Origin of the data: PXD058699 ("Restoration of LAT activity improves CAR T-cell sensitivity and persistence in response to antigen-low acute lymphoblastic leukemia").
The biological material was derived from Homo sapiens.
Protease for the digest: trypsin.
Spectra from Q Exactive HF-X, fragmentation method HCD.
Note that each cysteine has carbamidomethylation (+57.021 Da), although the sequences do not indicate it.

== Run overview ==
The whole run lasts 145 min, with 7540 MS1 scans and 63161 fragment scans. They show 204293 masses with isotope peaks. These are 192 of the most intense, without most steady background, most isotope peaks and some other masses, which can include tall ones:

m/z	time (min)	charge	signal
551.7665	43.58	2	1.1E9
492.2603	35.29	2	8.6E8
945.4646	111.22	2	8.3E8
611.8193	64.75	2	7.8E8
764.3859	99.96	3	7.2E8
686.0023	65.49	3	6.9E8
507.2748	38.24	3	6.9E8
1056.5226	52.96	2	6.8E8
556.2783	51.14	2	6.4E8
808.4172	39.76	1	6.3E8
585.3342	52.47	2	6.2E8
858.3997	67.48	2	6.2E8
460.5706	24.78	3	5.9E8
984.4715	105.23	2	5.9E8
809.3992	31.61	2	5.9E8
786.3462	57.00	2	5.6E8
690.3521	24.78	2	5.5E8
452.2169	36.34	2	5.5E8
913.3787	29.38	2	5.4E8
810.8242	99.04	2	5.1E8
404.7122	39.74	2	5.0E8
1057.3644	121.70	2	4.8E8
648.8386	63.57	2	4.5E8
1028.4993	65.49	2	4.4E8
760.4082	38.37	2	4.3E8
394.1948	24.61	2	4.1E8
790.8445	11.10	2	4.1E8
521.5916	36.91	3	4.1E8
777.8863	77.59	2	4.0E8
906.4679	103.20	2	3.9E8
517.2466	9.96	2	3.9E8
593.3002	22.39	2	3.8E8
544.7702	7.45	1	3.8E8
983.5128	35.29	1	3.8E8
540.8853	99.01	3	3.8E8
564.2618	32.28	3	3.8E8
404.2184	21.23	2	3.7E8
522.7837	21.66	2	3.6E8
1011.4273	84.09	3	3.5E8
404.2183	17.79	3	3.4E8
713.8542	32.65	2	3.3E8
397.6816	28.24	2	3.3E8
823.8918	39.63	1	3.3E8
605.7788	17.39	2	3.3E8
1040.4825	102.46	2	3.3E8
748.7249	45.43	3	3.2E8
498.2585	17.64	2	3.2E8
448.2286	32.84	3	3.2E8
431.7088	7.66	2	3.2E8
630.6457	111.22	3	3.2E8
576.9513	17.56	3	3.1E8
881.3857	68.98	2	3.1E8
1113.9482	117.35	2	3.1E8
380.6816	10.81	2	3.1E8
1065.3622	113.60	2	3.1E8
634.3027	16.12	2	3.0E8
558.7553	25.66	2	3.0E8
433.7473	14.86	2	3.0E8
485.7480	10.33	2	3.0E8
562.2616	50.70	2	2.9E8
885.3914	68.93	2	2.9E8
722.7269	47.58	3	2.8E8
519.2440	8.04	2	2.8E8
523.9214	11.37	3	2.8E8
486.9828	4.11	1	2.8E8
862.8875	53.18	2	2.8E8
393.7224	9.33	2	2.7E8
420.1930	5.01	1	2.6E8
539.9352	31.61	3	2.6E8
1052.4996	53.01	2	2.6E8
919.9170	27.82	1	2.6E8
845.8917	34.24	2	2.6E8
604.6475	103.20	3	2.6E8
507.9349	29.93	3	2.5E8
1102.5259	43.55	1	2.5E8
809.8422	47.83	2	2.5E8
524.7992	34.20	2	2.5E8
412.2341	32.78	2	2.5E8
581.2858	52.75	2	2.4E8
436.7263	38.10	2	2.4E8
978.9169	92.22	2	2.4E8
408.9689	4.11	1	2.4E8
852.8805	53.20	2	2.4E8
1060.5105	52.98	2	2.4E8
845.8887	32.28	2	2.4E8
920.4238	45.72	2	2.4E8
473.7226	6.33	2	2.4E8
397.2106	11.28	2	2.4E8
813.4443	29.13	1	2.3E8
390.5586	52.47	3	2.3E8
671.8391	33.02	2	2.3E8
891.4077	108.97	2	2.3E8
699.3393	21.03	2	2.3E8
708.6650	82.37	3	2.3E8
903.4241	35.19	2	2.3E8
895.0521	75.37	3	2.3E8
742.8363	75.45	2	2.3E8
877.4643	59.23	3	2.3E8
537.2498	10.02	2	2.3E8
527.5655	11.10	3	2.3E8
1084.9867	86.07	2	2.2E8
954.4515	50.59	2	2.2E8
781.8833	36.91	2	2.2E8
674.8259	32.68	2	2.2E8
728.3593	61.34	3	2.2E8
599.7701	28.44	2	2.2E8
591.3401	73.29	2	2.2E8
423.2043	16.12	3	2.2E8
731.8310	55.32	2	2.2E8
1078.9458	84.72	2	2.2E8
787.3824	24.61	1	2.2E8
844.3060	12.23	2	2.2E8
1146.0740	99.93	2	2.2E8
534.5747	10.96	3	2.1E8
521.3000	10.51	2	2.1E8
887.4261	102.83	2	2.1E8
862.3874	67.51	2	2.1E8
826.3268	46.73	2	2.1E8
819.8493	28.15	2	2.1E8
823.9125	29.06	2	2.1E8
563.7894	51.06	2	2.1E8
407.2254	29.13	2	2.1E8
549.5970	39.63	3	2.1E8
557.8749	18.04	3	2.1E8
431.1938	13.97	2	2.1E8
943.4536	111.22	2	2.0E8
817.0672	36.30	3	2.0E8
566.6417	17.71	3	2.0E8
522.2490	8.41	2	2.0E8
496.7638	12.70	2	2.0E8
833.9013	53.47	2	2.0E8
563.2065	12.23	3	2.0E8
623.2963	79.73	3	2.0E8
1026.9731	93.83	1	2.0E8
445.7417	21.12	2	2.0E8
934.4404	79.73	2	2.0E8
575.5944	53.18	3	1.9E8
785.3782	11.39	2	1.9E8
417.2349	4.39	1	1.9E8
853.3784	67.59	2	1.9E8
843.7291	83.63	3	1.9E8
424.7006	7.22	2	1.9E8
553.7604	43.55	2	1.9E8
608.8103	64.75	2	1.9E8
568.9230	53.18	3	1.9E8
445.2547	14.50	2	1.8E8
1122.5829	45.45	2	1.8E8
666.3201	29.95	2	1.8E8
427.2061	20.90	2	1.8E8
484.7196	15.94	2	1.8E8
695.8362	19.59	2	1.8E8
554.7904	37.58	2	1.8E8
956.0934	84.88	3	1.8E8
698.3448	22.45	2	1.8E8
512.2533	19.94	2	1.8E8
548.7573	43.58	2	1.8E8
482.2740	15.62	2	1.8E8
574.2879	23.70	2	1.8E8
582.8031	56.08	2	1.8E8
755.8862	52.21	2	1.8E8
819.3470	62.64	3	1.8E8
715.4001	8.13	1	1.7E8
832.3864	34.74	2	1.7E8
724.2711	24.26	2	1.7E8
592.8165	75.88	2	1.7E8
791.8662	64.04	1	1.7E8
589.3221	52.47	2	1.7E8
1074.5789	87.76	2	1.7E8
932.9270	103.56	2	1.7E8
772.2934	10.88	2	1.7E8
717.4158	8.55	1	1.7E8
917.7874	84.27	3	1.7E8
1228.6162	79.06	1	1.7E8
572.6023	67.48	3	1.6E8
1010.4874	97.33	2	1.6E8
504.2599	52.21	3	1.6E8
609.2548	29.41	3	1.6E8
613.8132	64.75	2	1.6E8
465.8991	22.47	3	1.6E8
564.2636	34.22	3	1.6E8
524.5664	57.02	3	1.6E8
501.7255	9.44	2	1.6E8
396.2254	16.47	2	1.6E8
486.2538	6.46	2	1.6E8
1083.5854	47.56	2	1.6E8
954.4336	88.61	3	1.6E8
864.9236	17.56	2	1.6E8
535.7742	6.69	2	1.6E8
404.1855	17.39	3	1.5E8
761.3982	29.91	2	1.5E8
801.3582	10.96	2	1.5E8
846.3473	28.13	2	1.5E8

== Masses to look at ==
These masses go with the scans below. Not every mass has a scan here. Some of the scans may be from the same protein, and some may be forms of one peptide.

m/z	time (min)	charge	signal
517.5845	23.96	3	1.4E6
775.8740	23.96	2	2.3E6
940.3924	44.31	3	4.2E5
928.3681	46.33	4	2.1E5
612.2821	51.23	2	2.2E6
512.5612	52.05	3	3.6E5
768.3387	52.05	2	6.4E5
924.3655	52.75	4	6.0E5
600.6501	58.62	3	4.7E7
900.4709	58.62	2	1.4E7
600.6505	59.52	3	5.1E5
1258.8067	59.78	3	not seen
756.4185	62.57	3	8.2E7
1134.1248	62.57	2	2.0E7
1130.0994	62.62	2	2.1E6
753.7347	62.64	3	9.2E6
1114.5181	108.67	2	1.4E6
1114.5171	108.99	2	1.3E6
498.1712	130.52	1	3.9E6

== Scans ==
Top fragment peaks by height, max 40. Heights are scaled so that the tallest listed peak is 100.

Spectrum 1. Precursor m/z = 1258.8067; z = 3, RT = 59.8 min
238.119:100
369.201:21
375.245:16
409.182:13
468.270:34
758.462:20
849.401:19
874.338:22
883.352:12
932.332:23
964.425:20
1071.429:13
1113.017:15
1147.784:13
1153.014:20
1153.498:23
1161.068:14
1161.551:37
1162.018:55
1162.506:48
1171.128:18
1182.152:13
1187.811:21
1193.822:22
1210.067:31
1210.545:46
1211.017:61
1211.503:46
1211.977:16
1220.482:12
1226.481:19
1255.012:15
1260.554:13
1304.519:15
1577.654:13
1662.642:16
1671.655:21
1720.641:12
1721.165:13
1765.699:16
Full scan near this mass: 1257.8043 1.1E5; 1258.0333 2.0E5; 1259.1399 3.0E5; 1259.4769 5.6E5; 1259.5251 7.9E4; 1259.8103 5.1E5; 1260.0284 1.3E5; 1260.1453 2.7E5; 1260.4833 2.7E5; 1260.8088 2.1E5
Call: S[Phospho]PAGGGGSGASSTNGGLHYSEPESGCS[Phospho]SDDEHDVGMR[Label:13C(6)] (confidence 0.25); S[Phospho]PAGGGGSGASSTNGGLHYSEPESGCSS[Phospho]DDEHDVGMR[Label:13C(6)] (confidence 0.25); S[Phospho]PAGGGGSGASSTNGGLHYSEPES[Phospho]GCSSDDEHDVGMR[Label:13C(6)] (confidence 0.20); something unlisted (confidence 0.30)
Too few site-determining ions to place the modification firmly.
Fragments explained for the first candidate: 238.119 b3-H3PO4 | 369.201 y3 | 409.182 b6-H3PO4 | 468.270 y4 | 849.401 y7 | 883.352 b20-NH3^2 | 932.332 y16^2 | 964.425 y8 | 1255.012 y23-H3PO4^2

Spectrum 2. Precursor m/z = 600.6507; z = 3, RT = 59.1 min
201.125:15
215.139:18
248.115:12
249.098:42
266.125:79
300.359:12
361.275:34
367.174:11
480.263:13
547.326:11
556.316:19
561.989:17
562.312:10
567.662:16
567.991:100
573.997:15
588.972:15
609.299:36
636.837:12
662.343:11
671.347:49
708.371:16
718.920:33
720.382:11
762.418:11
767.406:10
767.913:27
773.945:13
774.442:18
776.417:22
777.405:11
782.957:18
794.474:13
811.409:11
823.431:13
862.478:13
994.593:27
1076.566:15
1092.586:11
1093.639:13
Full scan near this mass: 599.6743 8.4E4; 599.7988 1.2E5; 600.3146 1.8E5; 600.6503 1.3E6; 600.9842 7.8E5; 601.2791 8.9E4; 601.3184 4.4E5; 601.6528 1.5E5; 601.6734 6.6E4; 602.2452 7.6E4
Call: HQTLEVSLSR[Label:13C(6)]DS[Phospho]PLK[Label:2H(4)] (confidence 0.98)
Peaks accounted for: 201.125 int(SL) | 215.139 int(TL) | 248.115 b2-H2O | 249.098 b2-NH3 | 266.125 b2 | 361.275 y3 | 367.174 b3 | 480.263 b4 | 547.326 y10-H3PO4^2 | 567.991 parent-H3PO4^3 | 609.299 b5 | 636.837 b11^2 | 671.347 b12-H3PO4^2 | 708.371 b6 | 718.920 y13-H3PO4^2 | 767.913 y13^2 | 776.417 b14-H3PO4^2 | 782.957 y14-H3PO4^2 | 794.474 y7-H3PO4 | 823.431 y14-NH3^2 | 994.593 y9-H3PO4 | 1092.586 y9

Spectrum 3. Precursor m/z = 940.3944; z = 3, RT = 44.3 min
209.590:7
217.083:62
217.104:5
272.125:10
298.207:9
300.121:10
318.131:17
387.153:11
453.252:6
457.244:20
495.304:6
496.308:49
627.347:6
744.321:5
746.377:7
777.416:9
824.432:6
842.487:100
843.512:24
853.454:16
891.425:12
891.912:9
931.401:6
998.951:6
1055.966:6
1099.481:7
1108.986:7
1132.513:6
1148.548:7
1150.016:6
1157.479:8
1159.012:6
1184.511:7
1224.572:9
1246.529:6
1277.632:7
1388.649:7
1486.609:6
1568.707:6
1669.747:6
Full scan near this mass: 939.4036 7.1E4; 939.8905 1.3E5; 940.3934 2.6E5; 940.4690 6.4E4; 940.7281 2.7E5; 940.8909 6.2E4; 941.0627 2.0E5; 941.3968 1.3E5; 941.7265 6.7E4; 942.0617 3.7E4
Call: SETSTSDNTETYQENTSS[Phospho]SGHPTFK[Label:2H(4)] (confidence 0.35); SETSTSDNTETYQENTS[Phospho]SSGHPTFK[Label:2H(4)] (confidence 0.30); SETSTSDNTETYQENT[Phospho]SSSGHPTFK[Label:2H(4)] (confidence 0.15); SETSTSDNTETYQENTSSS[Phospho]GHPTFK[Label:2H(4)] (confidence 0.05)
Too few site-determining ions to place the modification firmly.
Fragments explained for the first candidate: 217.083 b2 | 298.207 y2 | 300.121 b3-H2O | 318.131 b3 | 387.153 b4-H2O | 496.308 y4 | 777.416 y7 | 1132.513 y10 | 1157.479 y20^2 | 1159.012 y21-H3PO4^2 | 1486.609 y13-NH3

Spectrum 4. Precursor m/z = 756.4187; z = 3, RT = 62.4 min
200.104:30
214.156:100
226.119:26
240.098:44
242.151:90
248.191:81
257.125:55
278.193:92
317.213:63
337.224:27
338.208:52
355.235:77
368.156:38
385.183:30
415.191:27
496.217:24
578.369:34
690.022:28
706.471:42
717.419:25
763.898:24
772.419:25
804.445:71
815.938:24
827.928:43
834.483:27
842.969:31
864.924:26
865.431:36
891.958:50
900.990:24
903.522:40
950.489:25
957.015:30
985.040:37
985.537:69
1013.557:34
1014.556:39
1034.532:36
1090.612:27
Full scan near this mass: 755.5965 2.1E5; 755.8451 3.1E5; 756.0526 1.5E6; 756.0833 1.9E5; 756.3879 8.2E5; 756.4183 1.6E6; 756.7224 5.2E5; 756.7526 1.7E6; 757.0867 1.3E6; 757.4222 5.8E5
Call: QLLLQQQQQQQVSGLK[Label:2H(4)]S[Phospho]PK[Label:2H(4)] (confidence 0.90)
Peaks accounted for: 214.156 a2 | 242.151 b2 | 248.191 y2 | 257.125 int(QQ) | 317.213 y3-H3PO4 | 337.224 b3-H2O | 338.208 b3-NH3 | 355.235 b3 | 385.183 int(QQQ) | 415.191 y3 | 578.369 b5-H2O | 706.471 y7-H3PO4 | 717.419 y6 | 763.898 y13-NH3^2 | 772.419 y13^2 | 804.445 y7 | 827.928 y14-NH3^2 | 834.483 b7-H2O | 891.958 y15-NH3^2 | 903.522 y8 | 957.015 y16^2 | 1013.557 y17^2 | 1014.556 y9-NH3 | 1090.612 b9-H2O

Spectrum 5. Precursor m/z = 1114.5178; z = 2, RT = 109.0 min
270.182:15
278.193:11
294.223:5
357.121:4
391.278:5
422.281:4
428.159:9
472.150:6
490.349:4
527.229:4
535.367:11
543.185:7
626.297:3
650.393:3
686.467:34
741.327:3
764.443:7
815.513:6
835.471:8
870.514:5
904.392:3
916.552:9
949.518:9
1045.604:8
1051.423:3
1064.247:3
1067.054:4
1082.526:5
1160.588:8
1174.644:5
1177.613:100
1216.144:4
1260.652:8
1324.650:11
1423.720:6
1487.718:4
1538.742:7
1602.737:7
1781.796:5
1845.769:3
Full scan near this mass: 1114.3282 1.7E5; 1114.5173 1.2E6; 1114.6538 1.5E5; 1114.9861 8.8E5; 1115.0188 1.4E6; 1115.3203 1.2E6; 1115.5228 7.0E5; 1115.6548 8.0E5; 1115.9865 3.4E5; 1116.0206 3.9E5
Call: VVALY[Phospho]DYM[Oxidation]PMNANDLQLR[Label:13C(6)] (confidence 0.99)
Peaks accounted for: 270.182 b3 | 294.223 y2 | 357.121 int(LY[Phospho]) | 422.281 y3 | 428.159 int(ALY[Phospho]) | 472.150 int(LY[Phospho]D) | 527.229 int(VALY[Phospho]) | 535.367 y4 | 543.185 int(ALY[Phospho]D) | 626.297 b5 | 650.393 y5 | 741.327 b6 | 764.443 y6 | 835.471 y7 | 904.392 b7 | 949.518 y8 | 1051.423 b8 | 1082.526 parent-CH4SO^2 | 1160.588 y10-NH3 | 1177.613 y10 | 1260.652 y11-CH4SO | 1324.650 y11 | 1423.720 y12-CH4SO | 1487.718 y12 | 1538.742 y13-CH4SO | 1602.737 y13 | 1845.769 y14

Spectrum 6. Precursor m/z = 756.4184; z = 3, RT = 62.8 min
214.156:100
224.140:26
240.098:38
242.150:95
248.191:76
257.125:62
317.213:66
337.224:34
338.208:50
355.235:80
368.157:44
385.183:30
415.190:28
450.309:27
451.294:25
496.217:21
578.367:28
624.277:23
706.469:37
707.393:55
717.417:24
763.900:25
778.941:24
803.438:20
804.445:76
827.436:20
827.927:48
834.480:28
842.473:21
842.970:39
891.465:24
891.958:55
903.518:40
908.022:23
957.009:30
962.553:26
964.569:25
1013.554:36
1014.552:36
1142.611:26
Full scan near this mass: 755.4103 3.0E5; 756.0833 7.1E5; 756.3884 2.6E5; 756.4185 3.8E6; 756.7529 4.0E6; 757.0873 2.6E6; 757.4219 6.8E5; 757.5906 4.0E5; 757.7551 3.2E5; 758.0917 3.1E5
The same precursor as scan 4 and at about the same time. Recurring here: scan 4's b3, y2, y3, y6, y7, y8, y16^2 and y17^2.
Call: QLLLQQQQQQQVSGLK[Label:2H(4)]S[Phospho]PK[Label:2H(4)] (confidence 0.90)
Peaks accounted for: 214.156 a2 | 224.140 b2-H2O | 242.150 b2 | 248.191 y2 | 257.125 int(QQ) | 317.213 y3-H3PO4 | 337.224 b3-H2O | 338.208 b3-NH3 | 355.235 b3 | 385.183 int(QQQ) | 415.190 y3 | 450.309 b4-H2O | 451.294 b4-NH3 | 578.367 b5-H2O | 706.469 y7-H3PO4 | 717.417 y6 | 763.900 y13-NH3^2 | 804.445 y7 | 827.436 y14-H2O^2 | 827.927 y14-NH3^2 | 834.480 b7-H2O | 891.465 y15-H2O^2 | 891.958 y15-NH3^2 | 903.518 y8 | 908.022 y16-H3PO4^2 | 957.009 y16^2 | 964.569 y17-H3PO4^2 | 1013.554 y17^2 | 1014.552 y9-NH3 | 1142.611 y10-NH3

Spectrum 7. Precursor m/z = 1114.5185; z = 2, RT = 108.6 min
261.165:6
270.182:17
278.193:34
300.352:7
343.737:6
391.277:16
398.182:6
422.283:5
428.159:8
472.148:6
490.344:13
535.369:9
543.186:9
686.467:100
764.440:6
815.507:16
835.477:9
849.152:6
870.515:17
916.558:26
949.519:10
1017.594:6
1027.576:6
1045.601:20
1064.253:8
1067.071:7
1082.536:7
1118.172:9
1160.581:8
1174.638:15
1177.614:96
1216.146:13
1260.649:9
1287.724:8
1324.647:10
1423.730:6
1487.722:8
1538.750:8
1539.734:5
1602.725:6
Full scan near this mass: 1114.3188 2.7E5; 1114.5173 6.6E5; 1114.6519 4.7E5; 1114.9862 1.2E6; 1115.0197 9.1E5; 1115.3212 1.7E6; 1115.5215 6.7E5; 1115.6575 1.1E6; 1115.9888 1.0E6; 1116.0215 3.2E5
Same precursor as scan 5 and at about the same time. The peaks in common include that scan's y4, y6, y7, y8, y10, y11, y12 and y13.
Call: VVALY[Phospho]DYM[Oxidation]PMNANDLQLR[Label:13C(6)] (confidence 0.98)
Peaks accounted for: 270.182 b3 | 422.283 y3 | 428.159 int(ALY[Phospho]) | 472.148 int(LY[Phospho]D) | 535.369 y4 | 543.186 int(ALY[Phospho]D) | 764.440 y6 | 835.477 y7 | 949.519 y8 | 1160.581 y10-NH3 | 1177.614 y10 | 1260.649 y11-CH4SO | 1324.647 y11 | 1487.722 y12 | 1538.750 y13-CH4SO | 1602.725 y13

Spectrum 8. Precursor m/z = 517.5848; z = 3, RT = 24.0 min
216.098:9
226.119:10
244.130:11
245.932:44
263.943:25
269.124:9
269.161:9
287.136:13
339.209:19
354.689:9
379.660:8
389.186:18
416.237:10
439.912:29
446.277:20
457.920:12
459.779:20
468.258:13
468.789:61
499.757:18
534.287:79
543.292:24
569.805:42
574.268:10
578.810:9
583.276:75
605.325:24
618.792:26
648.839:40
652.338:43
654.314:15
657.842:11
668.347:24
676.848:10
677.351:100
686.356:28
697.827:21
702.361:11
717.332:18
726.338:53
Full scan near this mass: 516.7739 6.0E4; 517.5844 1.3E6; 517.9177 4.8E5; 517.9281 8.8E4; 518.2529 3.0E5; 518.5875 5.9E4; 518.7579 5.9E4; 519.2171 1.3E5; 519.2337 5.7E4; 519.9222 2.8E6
Call: VGSAAPSR[Label:13C(6)]S[Phospho]PSETGR[Label:13C(6)] (confidence 0.85); VGSAAPS[Phospho]R[Label:13C(6)]SPSETGR[Label:13C(6)] (confidence 0.15)
Too few site-determining ions to place the modification firmly.
Fragments explained for the first candidate: 216.098 int(GSA) | 226.119 b3-H2O | 244.130 b3 | 287.136 int(GSAA) | 339.209 y3 | 468.258 y4 | 534.287 y10-H3PO4^2 | 569.805 y11-H3PO4^2 | 574.268 y10-H2O^2 | 583.276 y10^2 | 605.325 y12-H3PO4^2 | 618.792 y11^2 | 648.839 y13-H3PO4^2 | 652.338 y6 | 654.314 y12^2 | 677.351 y14-H3PO4^2 | 697.827 y13^2 | 717.332 y14-H2O^2 | 726.338 y14^2

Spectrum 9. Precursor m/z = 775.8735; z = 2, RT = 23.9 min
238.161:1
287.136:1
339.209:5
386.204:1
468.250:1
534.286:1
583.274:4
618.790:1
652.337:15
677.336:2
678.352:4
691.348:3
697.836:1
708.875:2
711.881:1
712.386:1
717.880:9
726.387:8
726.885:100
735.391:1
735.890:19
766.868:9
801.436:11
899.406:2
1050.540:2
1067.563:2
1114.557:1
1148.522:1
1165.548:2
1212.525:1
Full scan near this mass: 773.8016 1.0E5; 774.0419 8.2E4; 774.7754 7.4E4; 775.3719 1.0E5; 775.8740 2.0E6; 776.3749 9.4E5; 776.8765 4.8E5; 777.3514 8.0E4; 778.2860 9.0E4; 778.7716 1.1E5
The same neutral mass as scan 8, at another charge and at about the same time. Shared peaks include scan 8's y3, y4, y6, y10^2, y11^2 and y13^2.
Call: VGSAAPSR[Label:13C(6)]S[Phospho]PSETGR[Label:13C(6)] (confidence 0.85); VGSAAPS[Phospho]R[Label:13C(6)]SPSETGR[Label:13C(6)] (confidence 0.15)
Too few site-determining ions to place the modification firmly.
Fragments explained for the first candidate: 238.161 y2 | 287.136 int(GSAA) | 339.209 y3 | 386.204 b5 | 468.250 y4 | 534.286 y10-H3PO4^2 | 583.274 y10^2 | 618.790 y11^2 | 652.337 y6 | 697.836 y13^2 | 726.885 parent-H3PO4^2 | 766.868 parent-H2O^2 | 801.436 b9-H3PO4 | 899.406 b9 | 1067.563 y10-H3PO4 | 1114.557 b12-H3PO4 | 1148.522 y10-NH3 | 1165.548 y10 | 1212.525 b12

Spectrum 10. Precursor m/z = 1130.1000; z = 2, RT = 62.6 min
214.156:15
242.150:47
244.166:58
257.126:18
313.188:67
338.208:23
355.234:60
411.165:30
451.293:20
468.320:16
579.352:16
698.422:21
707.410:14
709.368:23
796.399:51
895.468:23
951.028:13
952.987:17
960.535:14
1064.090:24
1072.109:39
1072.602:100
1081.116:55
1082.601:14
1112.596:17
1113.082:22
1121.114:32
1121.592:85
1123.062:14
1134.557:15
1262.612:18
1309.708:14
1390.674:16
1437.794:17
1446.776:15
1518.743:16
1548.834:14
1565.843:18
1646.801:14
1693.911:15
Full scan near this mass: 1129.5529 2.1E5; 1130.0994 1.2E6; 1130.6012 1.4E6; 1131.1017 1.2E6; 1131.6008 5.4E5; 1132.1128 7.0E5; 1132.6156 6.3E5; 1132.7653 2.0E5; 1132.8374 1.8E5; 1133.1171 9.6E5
Relative to scan 6, this peptide measures about 8.05 Da lighter. Shared peaks include scan 6's b2 and b3. Moved by the same mass, divided by the ion's charge: that scan's y6 to 709.368, y7 to 796.399, y8 to 895.468, y16^2 to 952.987.
Call: QLLLQQQQQQQVSGLKS[Phospho]PK (confidence 0.99)
Peaks accounted for: 214.156 a2 | 242.150 b2 | 244.166 y2 | 257.126 int(QQ) | 313.188 y3-H3PO4 | 338.208 b3-NH3 | 355.234 b3 | 411.165 y3 | 451.293 b4-NH3 | 468.320 b4 | 579.352 b5-NH3 | 698.422 y7-H3PO4 | 707.410 b6-NH3 | 709.368 y6 | 796.399 y7 | 895.468 y8 | 952.987 y16^2 | 960.535 y17-H3PO4^2 | 1081.116 parent-H3PO4^2 | 1121.592 parent-NH3^2 | 1134.557 y10-NH3 | 1262.612 y11-NH3 | 1390.674 y12-NH3 | 1437.794 y13-H3PO4 | 1446.776 b12-NH3 | 1518.743 y13-NH3 | 1565.843 y14-H3PO4 | 1646.801 y14-NH3 | 1693.911 y15-H3PO4

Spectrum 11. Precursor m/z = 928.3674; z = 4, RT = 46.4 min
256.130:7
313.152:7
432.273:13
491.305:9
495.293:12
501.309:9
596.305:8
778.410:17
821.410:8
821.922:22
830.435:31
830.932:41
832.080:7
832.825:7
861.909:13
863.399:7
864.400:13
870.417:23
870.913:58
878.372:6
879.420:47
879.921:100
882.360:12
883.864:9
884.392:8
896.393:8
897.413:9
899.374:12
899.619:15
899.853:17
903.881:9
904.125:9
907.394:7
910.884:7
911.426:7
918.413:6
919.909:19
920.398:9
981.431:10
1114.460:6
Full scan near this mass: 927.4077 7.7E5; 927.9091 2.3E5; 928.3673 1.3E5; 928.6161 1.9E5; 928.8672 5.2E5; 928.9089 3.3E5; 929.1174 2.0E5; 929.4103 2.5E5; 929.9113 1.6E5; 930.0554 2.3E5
Call: no peptide assigned

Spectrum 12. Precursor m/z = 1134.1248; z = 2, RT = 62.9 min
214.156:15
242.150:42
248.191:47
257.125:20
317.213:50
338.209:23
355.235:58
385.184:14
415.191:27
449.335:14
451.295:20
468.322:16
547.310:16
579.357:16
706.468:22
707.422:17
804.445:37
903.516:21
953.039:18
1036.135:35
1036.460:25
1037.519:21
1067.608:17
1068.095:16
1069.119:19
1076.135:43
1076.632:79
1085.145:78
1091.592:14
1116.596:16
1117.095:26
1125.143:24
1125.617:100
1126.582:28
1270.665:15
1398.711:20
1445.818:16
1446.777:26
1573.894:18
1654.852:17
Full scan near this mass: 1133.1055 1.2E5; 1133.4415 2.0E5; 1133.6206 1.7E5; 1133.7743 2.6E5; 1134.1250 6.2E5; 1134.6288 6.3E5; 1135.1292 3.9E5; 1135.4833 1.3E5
Same neutral mass as scan 4, in a different charge state and at about the same time. The peaks in common include that scan's b2, b3, y2, y3, y7 and y8.
Call: QLLLQQQQQQQVSGLK[Label:2H(4)]S[Phospho]PK[Label:2H(4)] (confidence 0.99)
Peaks accounted for: 214.156 a2 | 242.150 b2 | 248.191 y2 | 257.125 int(QQ) | 317.213 y3-H3PO4 | 338.209 b3-NH3 | 355.235 b3 | 385.184 int(QQQ) | 415.191 y3 | 449.335 y4-H3PO4 | 451.295 b4-NH3 | 468.322 b4 | 547.310 y4 | 706.468 y7-H3PO4 | 804.445 y7 | 903.516 y8 | 1091.592 b9-NH3 | 1125.617 parent-NH3^2 | 1270.665 y11-NH3 | 1446.777 b12-NH3 | 1573.894 y14-H3PO4 | 1654.852 y14-NH3

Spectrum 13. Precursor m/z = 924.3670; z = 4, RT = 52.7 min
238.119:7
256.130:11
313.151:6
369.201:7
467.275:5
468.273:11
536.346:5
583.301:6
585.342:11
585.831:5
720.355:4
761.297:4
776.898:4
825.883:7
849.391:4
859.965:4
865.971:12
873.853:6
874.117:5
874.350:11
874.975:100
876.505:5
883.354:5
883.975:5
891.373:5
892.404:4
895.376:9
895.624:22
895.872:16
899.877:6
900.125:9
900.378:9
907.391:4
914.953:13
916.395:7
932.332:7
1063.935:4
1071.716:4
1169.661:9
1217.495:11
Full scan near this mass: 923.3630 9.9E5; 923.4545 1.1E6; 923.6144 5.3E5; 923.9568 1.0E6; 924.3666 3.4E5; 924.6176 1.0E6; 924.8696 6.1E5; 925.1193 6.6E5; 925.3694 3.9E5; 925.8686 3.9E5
Call: SPAGGGGSGASSTNGGLHYSEPESGCSS[Phospho]DDEHDVGMR[Label:13C(6)] (confidence 0.25); SPAGGGGSGASSTNGGLHYSEPESGCS[Phospho]SDDEHDVGMR[Label:13C(6)] (confidence 0.20); SPAGGGGSGASSTNGGLHYSEPES[Phospho]GCSSDDEHDVGMR[Label:13C(6)] (confidence 0.15); something unlisted (confidence 0.40)
Too few site-determining ions to place the modification firmly.
Fragments explained for the first candidate: 238.119 b3-H2O | 256.130 b3 | 313.151 b4 | 369.201 y3 | 468.273 y4 | 583.301 y5 | 720.355 y6 | 849.391 y7 | 883.354 y16-H3PO4^2 | 899.877 parent-H3PO4^4 | 900.125 parent-H3PO4^4 iso1 | 900.378 parent-H3PO4^4 iso2 | 907.391 b21-H2O^2 | 916.395 b21^2 | 932.332 y16^2

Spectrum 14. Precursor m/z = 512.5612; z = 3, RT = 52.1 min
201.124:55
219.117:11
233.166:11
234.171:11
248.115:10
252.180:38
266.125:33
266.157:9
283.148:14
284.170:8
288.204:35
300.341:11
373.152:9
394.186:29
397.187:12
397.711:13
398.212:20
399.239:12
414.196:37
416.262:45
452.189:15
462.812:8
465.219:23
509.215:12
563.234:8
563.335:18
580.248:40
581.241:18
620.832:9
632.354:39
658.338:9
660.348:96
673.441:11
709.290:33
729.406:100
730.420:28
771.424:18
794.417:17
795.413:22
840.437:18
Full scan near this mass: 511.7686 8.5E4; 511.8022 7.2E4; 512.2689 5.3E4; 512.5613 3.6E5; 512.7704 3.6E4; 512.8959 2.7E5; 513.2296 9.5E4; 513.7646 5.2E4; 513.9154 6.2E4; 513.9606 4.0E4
Call: AGHQADEPS[Phospho]FQIR (confidence 0.99)
Peaks accounted for: 248.115 b3-H2O | 266.125 b3 | 288.204 y2 | 394.186 b4 | 399.239 y3-NH3 | 414.196 y6^2 | 416.262 y3 | 452.189 int(HQAD) | 465.219 b5 | 563.234 y9-NH3^2 | 563.335 y4 | 580.248 b6 | 632.354 y5-H3PO4 | 709.290 b7 | 729.406 y6-H3PO4

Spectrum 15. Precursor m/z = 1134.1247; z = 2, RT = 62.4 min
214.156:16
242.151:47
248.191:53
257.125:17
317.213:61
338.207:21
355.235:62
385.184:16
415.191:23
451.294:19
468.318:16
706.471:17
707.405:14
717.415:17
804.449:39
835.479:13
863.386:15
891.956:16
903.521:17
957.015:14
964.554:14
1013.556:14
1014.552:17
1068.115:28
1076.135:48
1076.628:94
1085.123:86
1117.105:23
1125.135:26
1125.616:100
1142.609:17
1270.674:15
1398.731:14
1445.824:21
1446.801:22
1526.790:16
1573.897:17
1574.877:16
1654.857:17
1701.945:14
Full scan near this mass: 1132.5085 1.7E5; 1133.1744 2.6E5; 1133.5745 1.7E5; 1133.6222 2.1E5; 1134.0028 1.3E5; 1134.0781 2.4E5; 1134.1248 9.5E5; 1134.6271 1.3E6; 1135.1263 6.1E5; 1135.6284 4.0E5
Same precursor as scan 12 and at about the same time. The peaks in common include scan 12's b2, b3, b4, y2, y3, y7 and y8.
Call: QLLLQQQQQQQVSGLK[Label:2H(4)]S[Phospho]PK[Label:2H(4)] (confidence 0.99)
Peaks accounted for: 214.156 a2 | 242.151 b2 | 248.191 y2 | 257.125 int(QQ) | 317.213 y3-H3PO4 | 338.207 b3-NH3 | 355.235 b3 | 385.184 int(QQQ) | 415.191 y3 | 451.294 b4-NH3 | 468.318 b4 | 706.471 y7-H3PO4 | 707.405 b6-NH3 | 717.415 y6 | 804.449 y7 | 891.956 y15-NH3^2 | 903.521 y8 | 957.015 y16^2 | 1013.556 y17^2 | 1014.552 y9-NH3 | 1125.616 parent-NH3^2 | 1142.609 y10-NH3 | 1270.674 y11-NH3 | 1398.731 y12-NH3 | 1445.824 y13-H3PO4 | 1526.790 y13-NH3 | 1573.897 y14-H3PO4 | 1654.857 y14-NH3 | 1701.945 y15-H3PO4

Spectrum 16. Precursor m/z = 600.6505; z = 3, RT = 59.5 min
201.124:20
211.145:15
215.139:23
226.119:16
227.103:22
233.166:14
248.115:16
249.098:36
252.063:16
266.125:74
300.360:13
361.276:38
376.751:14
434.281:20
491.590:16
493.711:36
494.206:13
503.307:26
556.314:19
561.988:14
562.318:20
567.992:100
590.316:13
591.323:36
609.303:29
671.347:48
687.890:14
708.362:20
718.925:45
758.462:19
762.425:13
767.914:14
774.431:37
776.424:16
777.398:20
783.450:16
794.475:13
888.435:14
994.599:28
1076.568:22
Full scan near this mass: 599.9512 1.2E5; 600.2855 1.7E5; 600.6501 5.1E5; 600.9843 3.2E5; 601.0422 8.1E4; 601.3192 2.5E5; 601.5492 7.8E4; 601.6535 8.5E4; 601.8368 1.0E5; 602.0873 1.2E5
The same precursor as scan 2 and at about the same time. The peaks in common include scan 2's b2, b5, b6, y3 and y13^2.
Call: HQTLEVSLSR[Label:13C(6)]DS[Phospho]PLK[Label:2H(4)] (confidence 0.80); HQTLEVSLS[Phospho]R[Label:13C(6)]DSPLK[Label:2H(4)] (confidence 0.05)
Too few site-determining ions to place the modification firmly.
Fragments explained for the first candidate: 201.124 int(SL) | 211.145 int(PL) | 215.139 int(TL) | 248.115 b2-H2O | 249.098 b2-NH3 | 266.125 b2 | 361.276 y3 | 567.992 parent-H3PO4^3 | 609.303 b5 | 671.347 b12-H3PO4^2 | 708.362 b6 | 718.925 y13-H3PO4^2 | 767.914 y13^2 | 776.424 b14-H3PO4^2 | 777.398 b7-H2O | 794.475 y7-H3PO4 | 994.599 y9-H3PO4

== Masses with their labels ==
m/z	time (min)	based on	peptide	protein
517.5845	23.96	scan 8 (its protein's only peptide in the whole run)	VGSAAPSR[Label:13C(6)]S[Phospho]PSETGR[Label:13C(6)] (site uncertain)	FAM8A1 (rests on one peptide)
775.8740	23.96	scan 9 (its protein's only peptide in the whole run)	VGSAAPSR[Label:13C(6)]S[Phospho]PSETGR[Label:13C(6)] (site uncertain)	FAM8A1 (rests on one peptide)
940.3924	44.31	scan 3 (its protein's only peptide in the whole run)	SETSTSDNTETYQENTSS[Phospho]SGHPTFK[Label:2H(4)] (site uncertain)	RNF138 (rests on one peptide)
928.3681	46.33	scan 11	unknown	-
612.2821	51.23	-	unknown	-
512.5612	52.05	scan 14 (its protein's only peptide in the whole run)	AGHQADEPS[Phospho]FQIR	RAB37 (rests on one peptide)
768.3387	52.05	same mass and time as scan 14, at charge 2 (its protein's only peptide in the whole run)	AGHQADEPS[Phospho]FQIR	RAB37 (rests on one peptide)
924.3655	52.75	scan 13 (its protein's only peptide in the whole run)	SPAGGGGSGASSTNGGLHYSEPESGCSS[Phospho]DDEHDVGMR[Label:13C(6)] (only a guess)	RCOR3 (or a close relative), if the peptide is right (rests on one peptide)
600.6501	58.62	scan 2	HQTLEVSLSR[Label:13C(6)]DS[Phospho]PLK[Label:2H(4)]	NFATC2IP
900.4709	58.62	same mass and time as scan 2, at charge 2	HQTLEVSLSR[Label:13C(6)]DS[Phospho]PLK[Label:2H(4)]	NFATC2IP
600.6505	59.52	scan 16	HQTLEVSLSR[Label:13C(6)]DS[Phospho]PLK[Label:2H(4)] (site uncertain)	NFATC2IP
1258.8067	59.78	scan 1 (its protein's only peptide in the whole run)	S[Phospho]PAGGGGSGASSTNGGLHYSEPESGCS[Phospho]SDDEHDVGMR[Label:13C(6)] (only a guess)	RCOR3 (or a close relative), if the peptide is right (rests on one peptide)
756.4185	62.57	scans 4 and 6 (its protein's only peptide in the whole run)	QLLLQQQQQQQVSGLK[Label:2H(4)]S[Phospho]PK[Label:2H(4)]	FOXP1 (rests on one peptide)
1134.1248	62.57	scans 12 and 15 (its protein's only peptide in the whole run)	QLLLQQQQQQQVSGLK[Label:2H(4)]S[Phospho]PK[Label:2H(4)]	FOXP1 (rests on one peptide)
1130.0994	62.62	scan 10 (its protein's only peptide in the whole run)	QLLLQQQQQQQVSGLKS[Phospho]PK	FOXP1 (rests on one peptide)
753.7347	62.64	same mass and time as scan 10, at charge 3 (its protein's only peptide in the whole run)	QLLLQQQQQQQVSGLKS[Phospho]PK	FOXP1 (rests on one peptide)
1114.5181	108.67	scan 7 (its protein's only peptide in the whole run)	VVALY[Phospho]DYM[Oxidation]PMNANDLQLR[Label:13C(6)]	BTK (rests on one peptide)
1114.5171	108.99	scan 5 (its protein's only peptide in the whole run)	VVALY[Phospho]DYM[Oxidation]PMNANDLQLR[Label:13C(6)]	BTK (rests on one peptide)
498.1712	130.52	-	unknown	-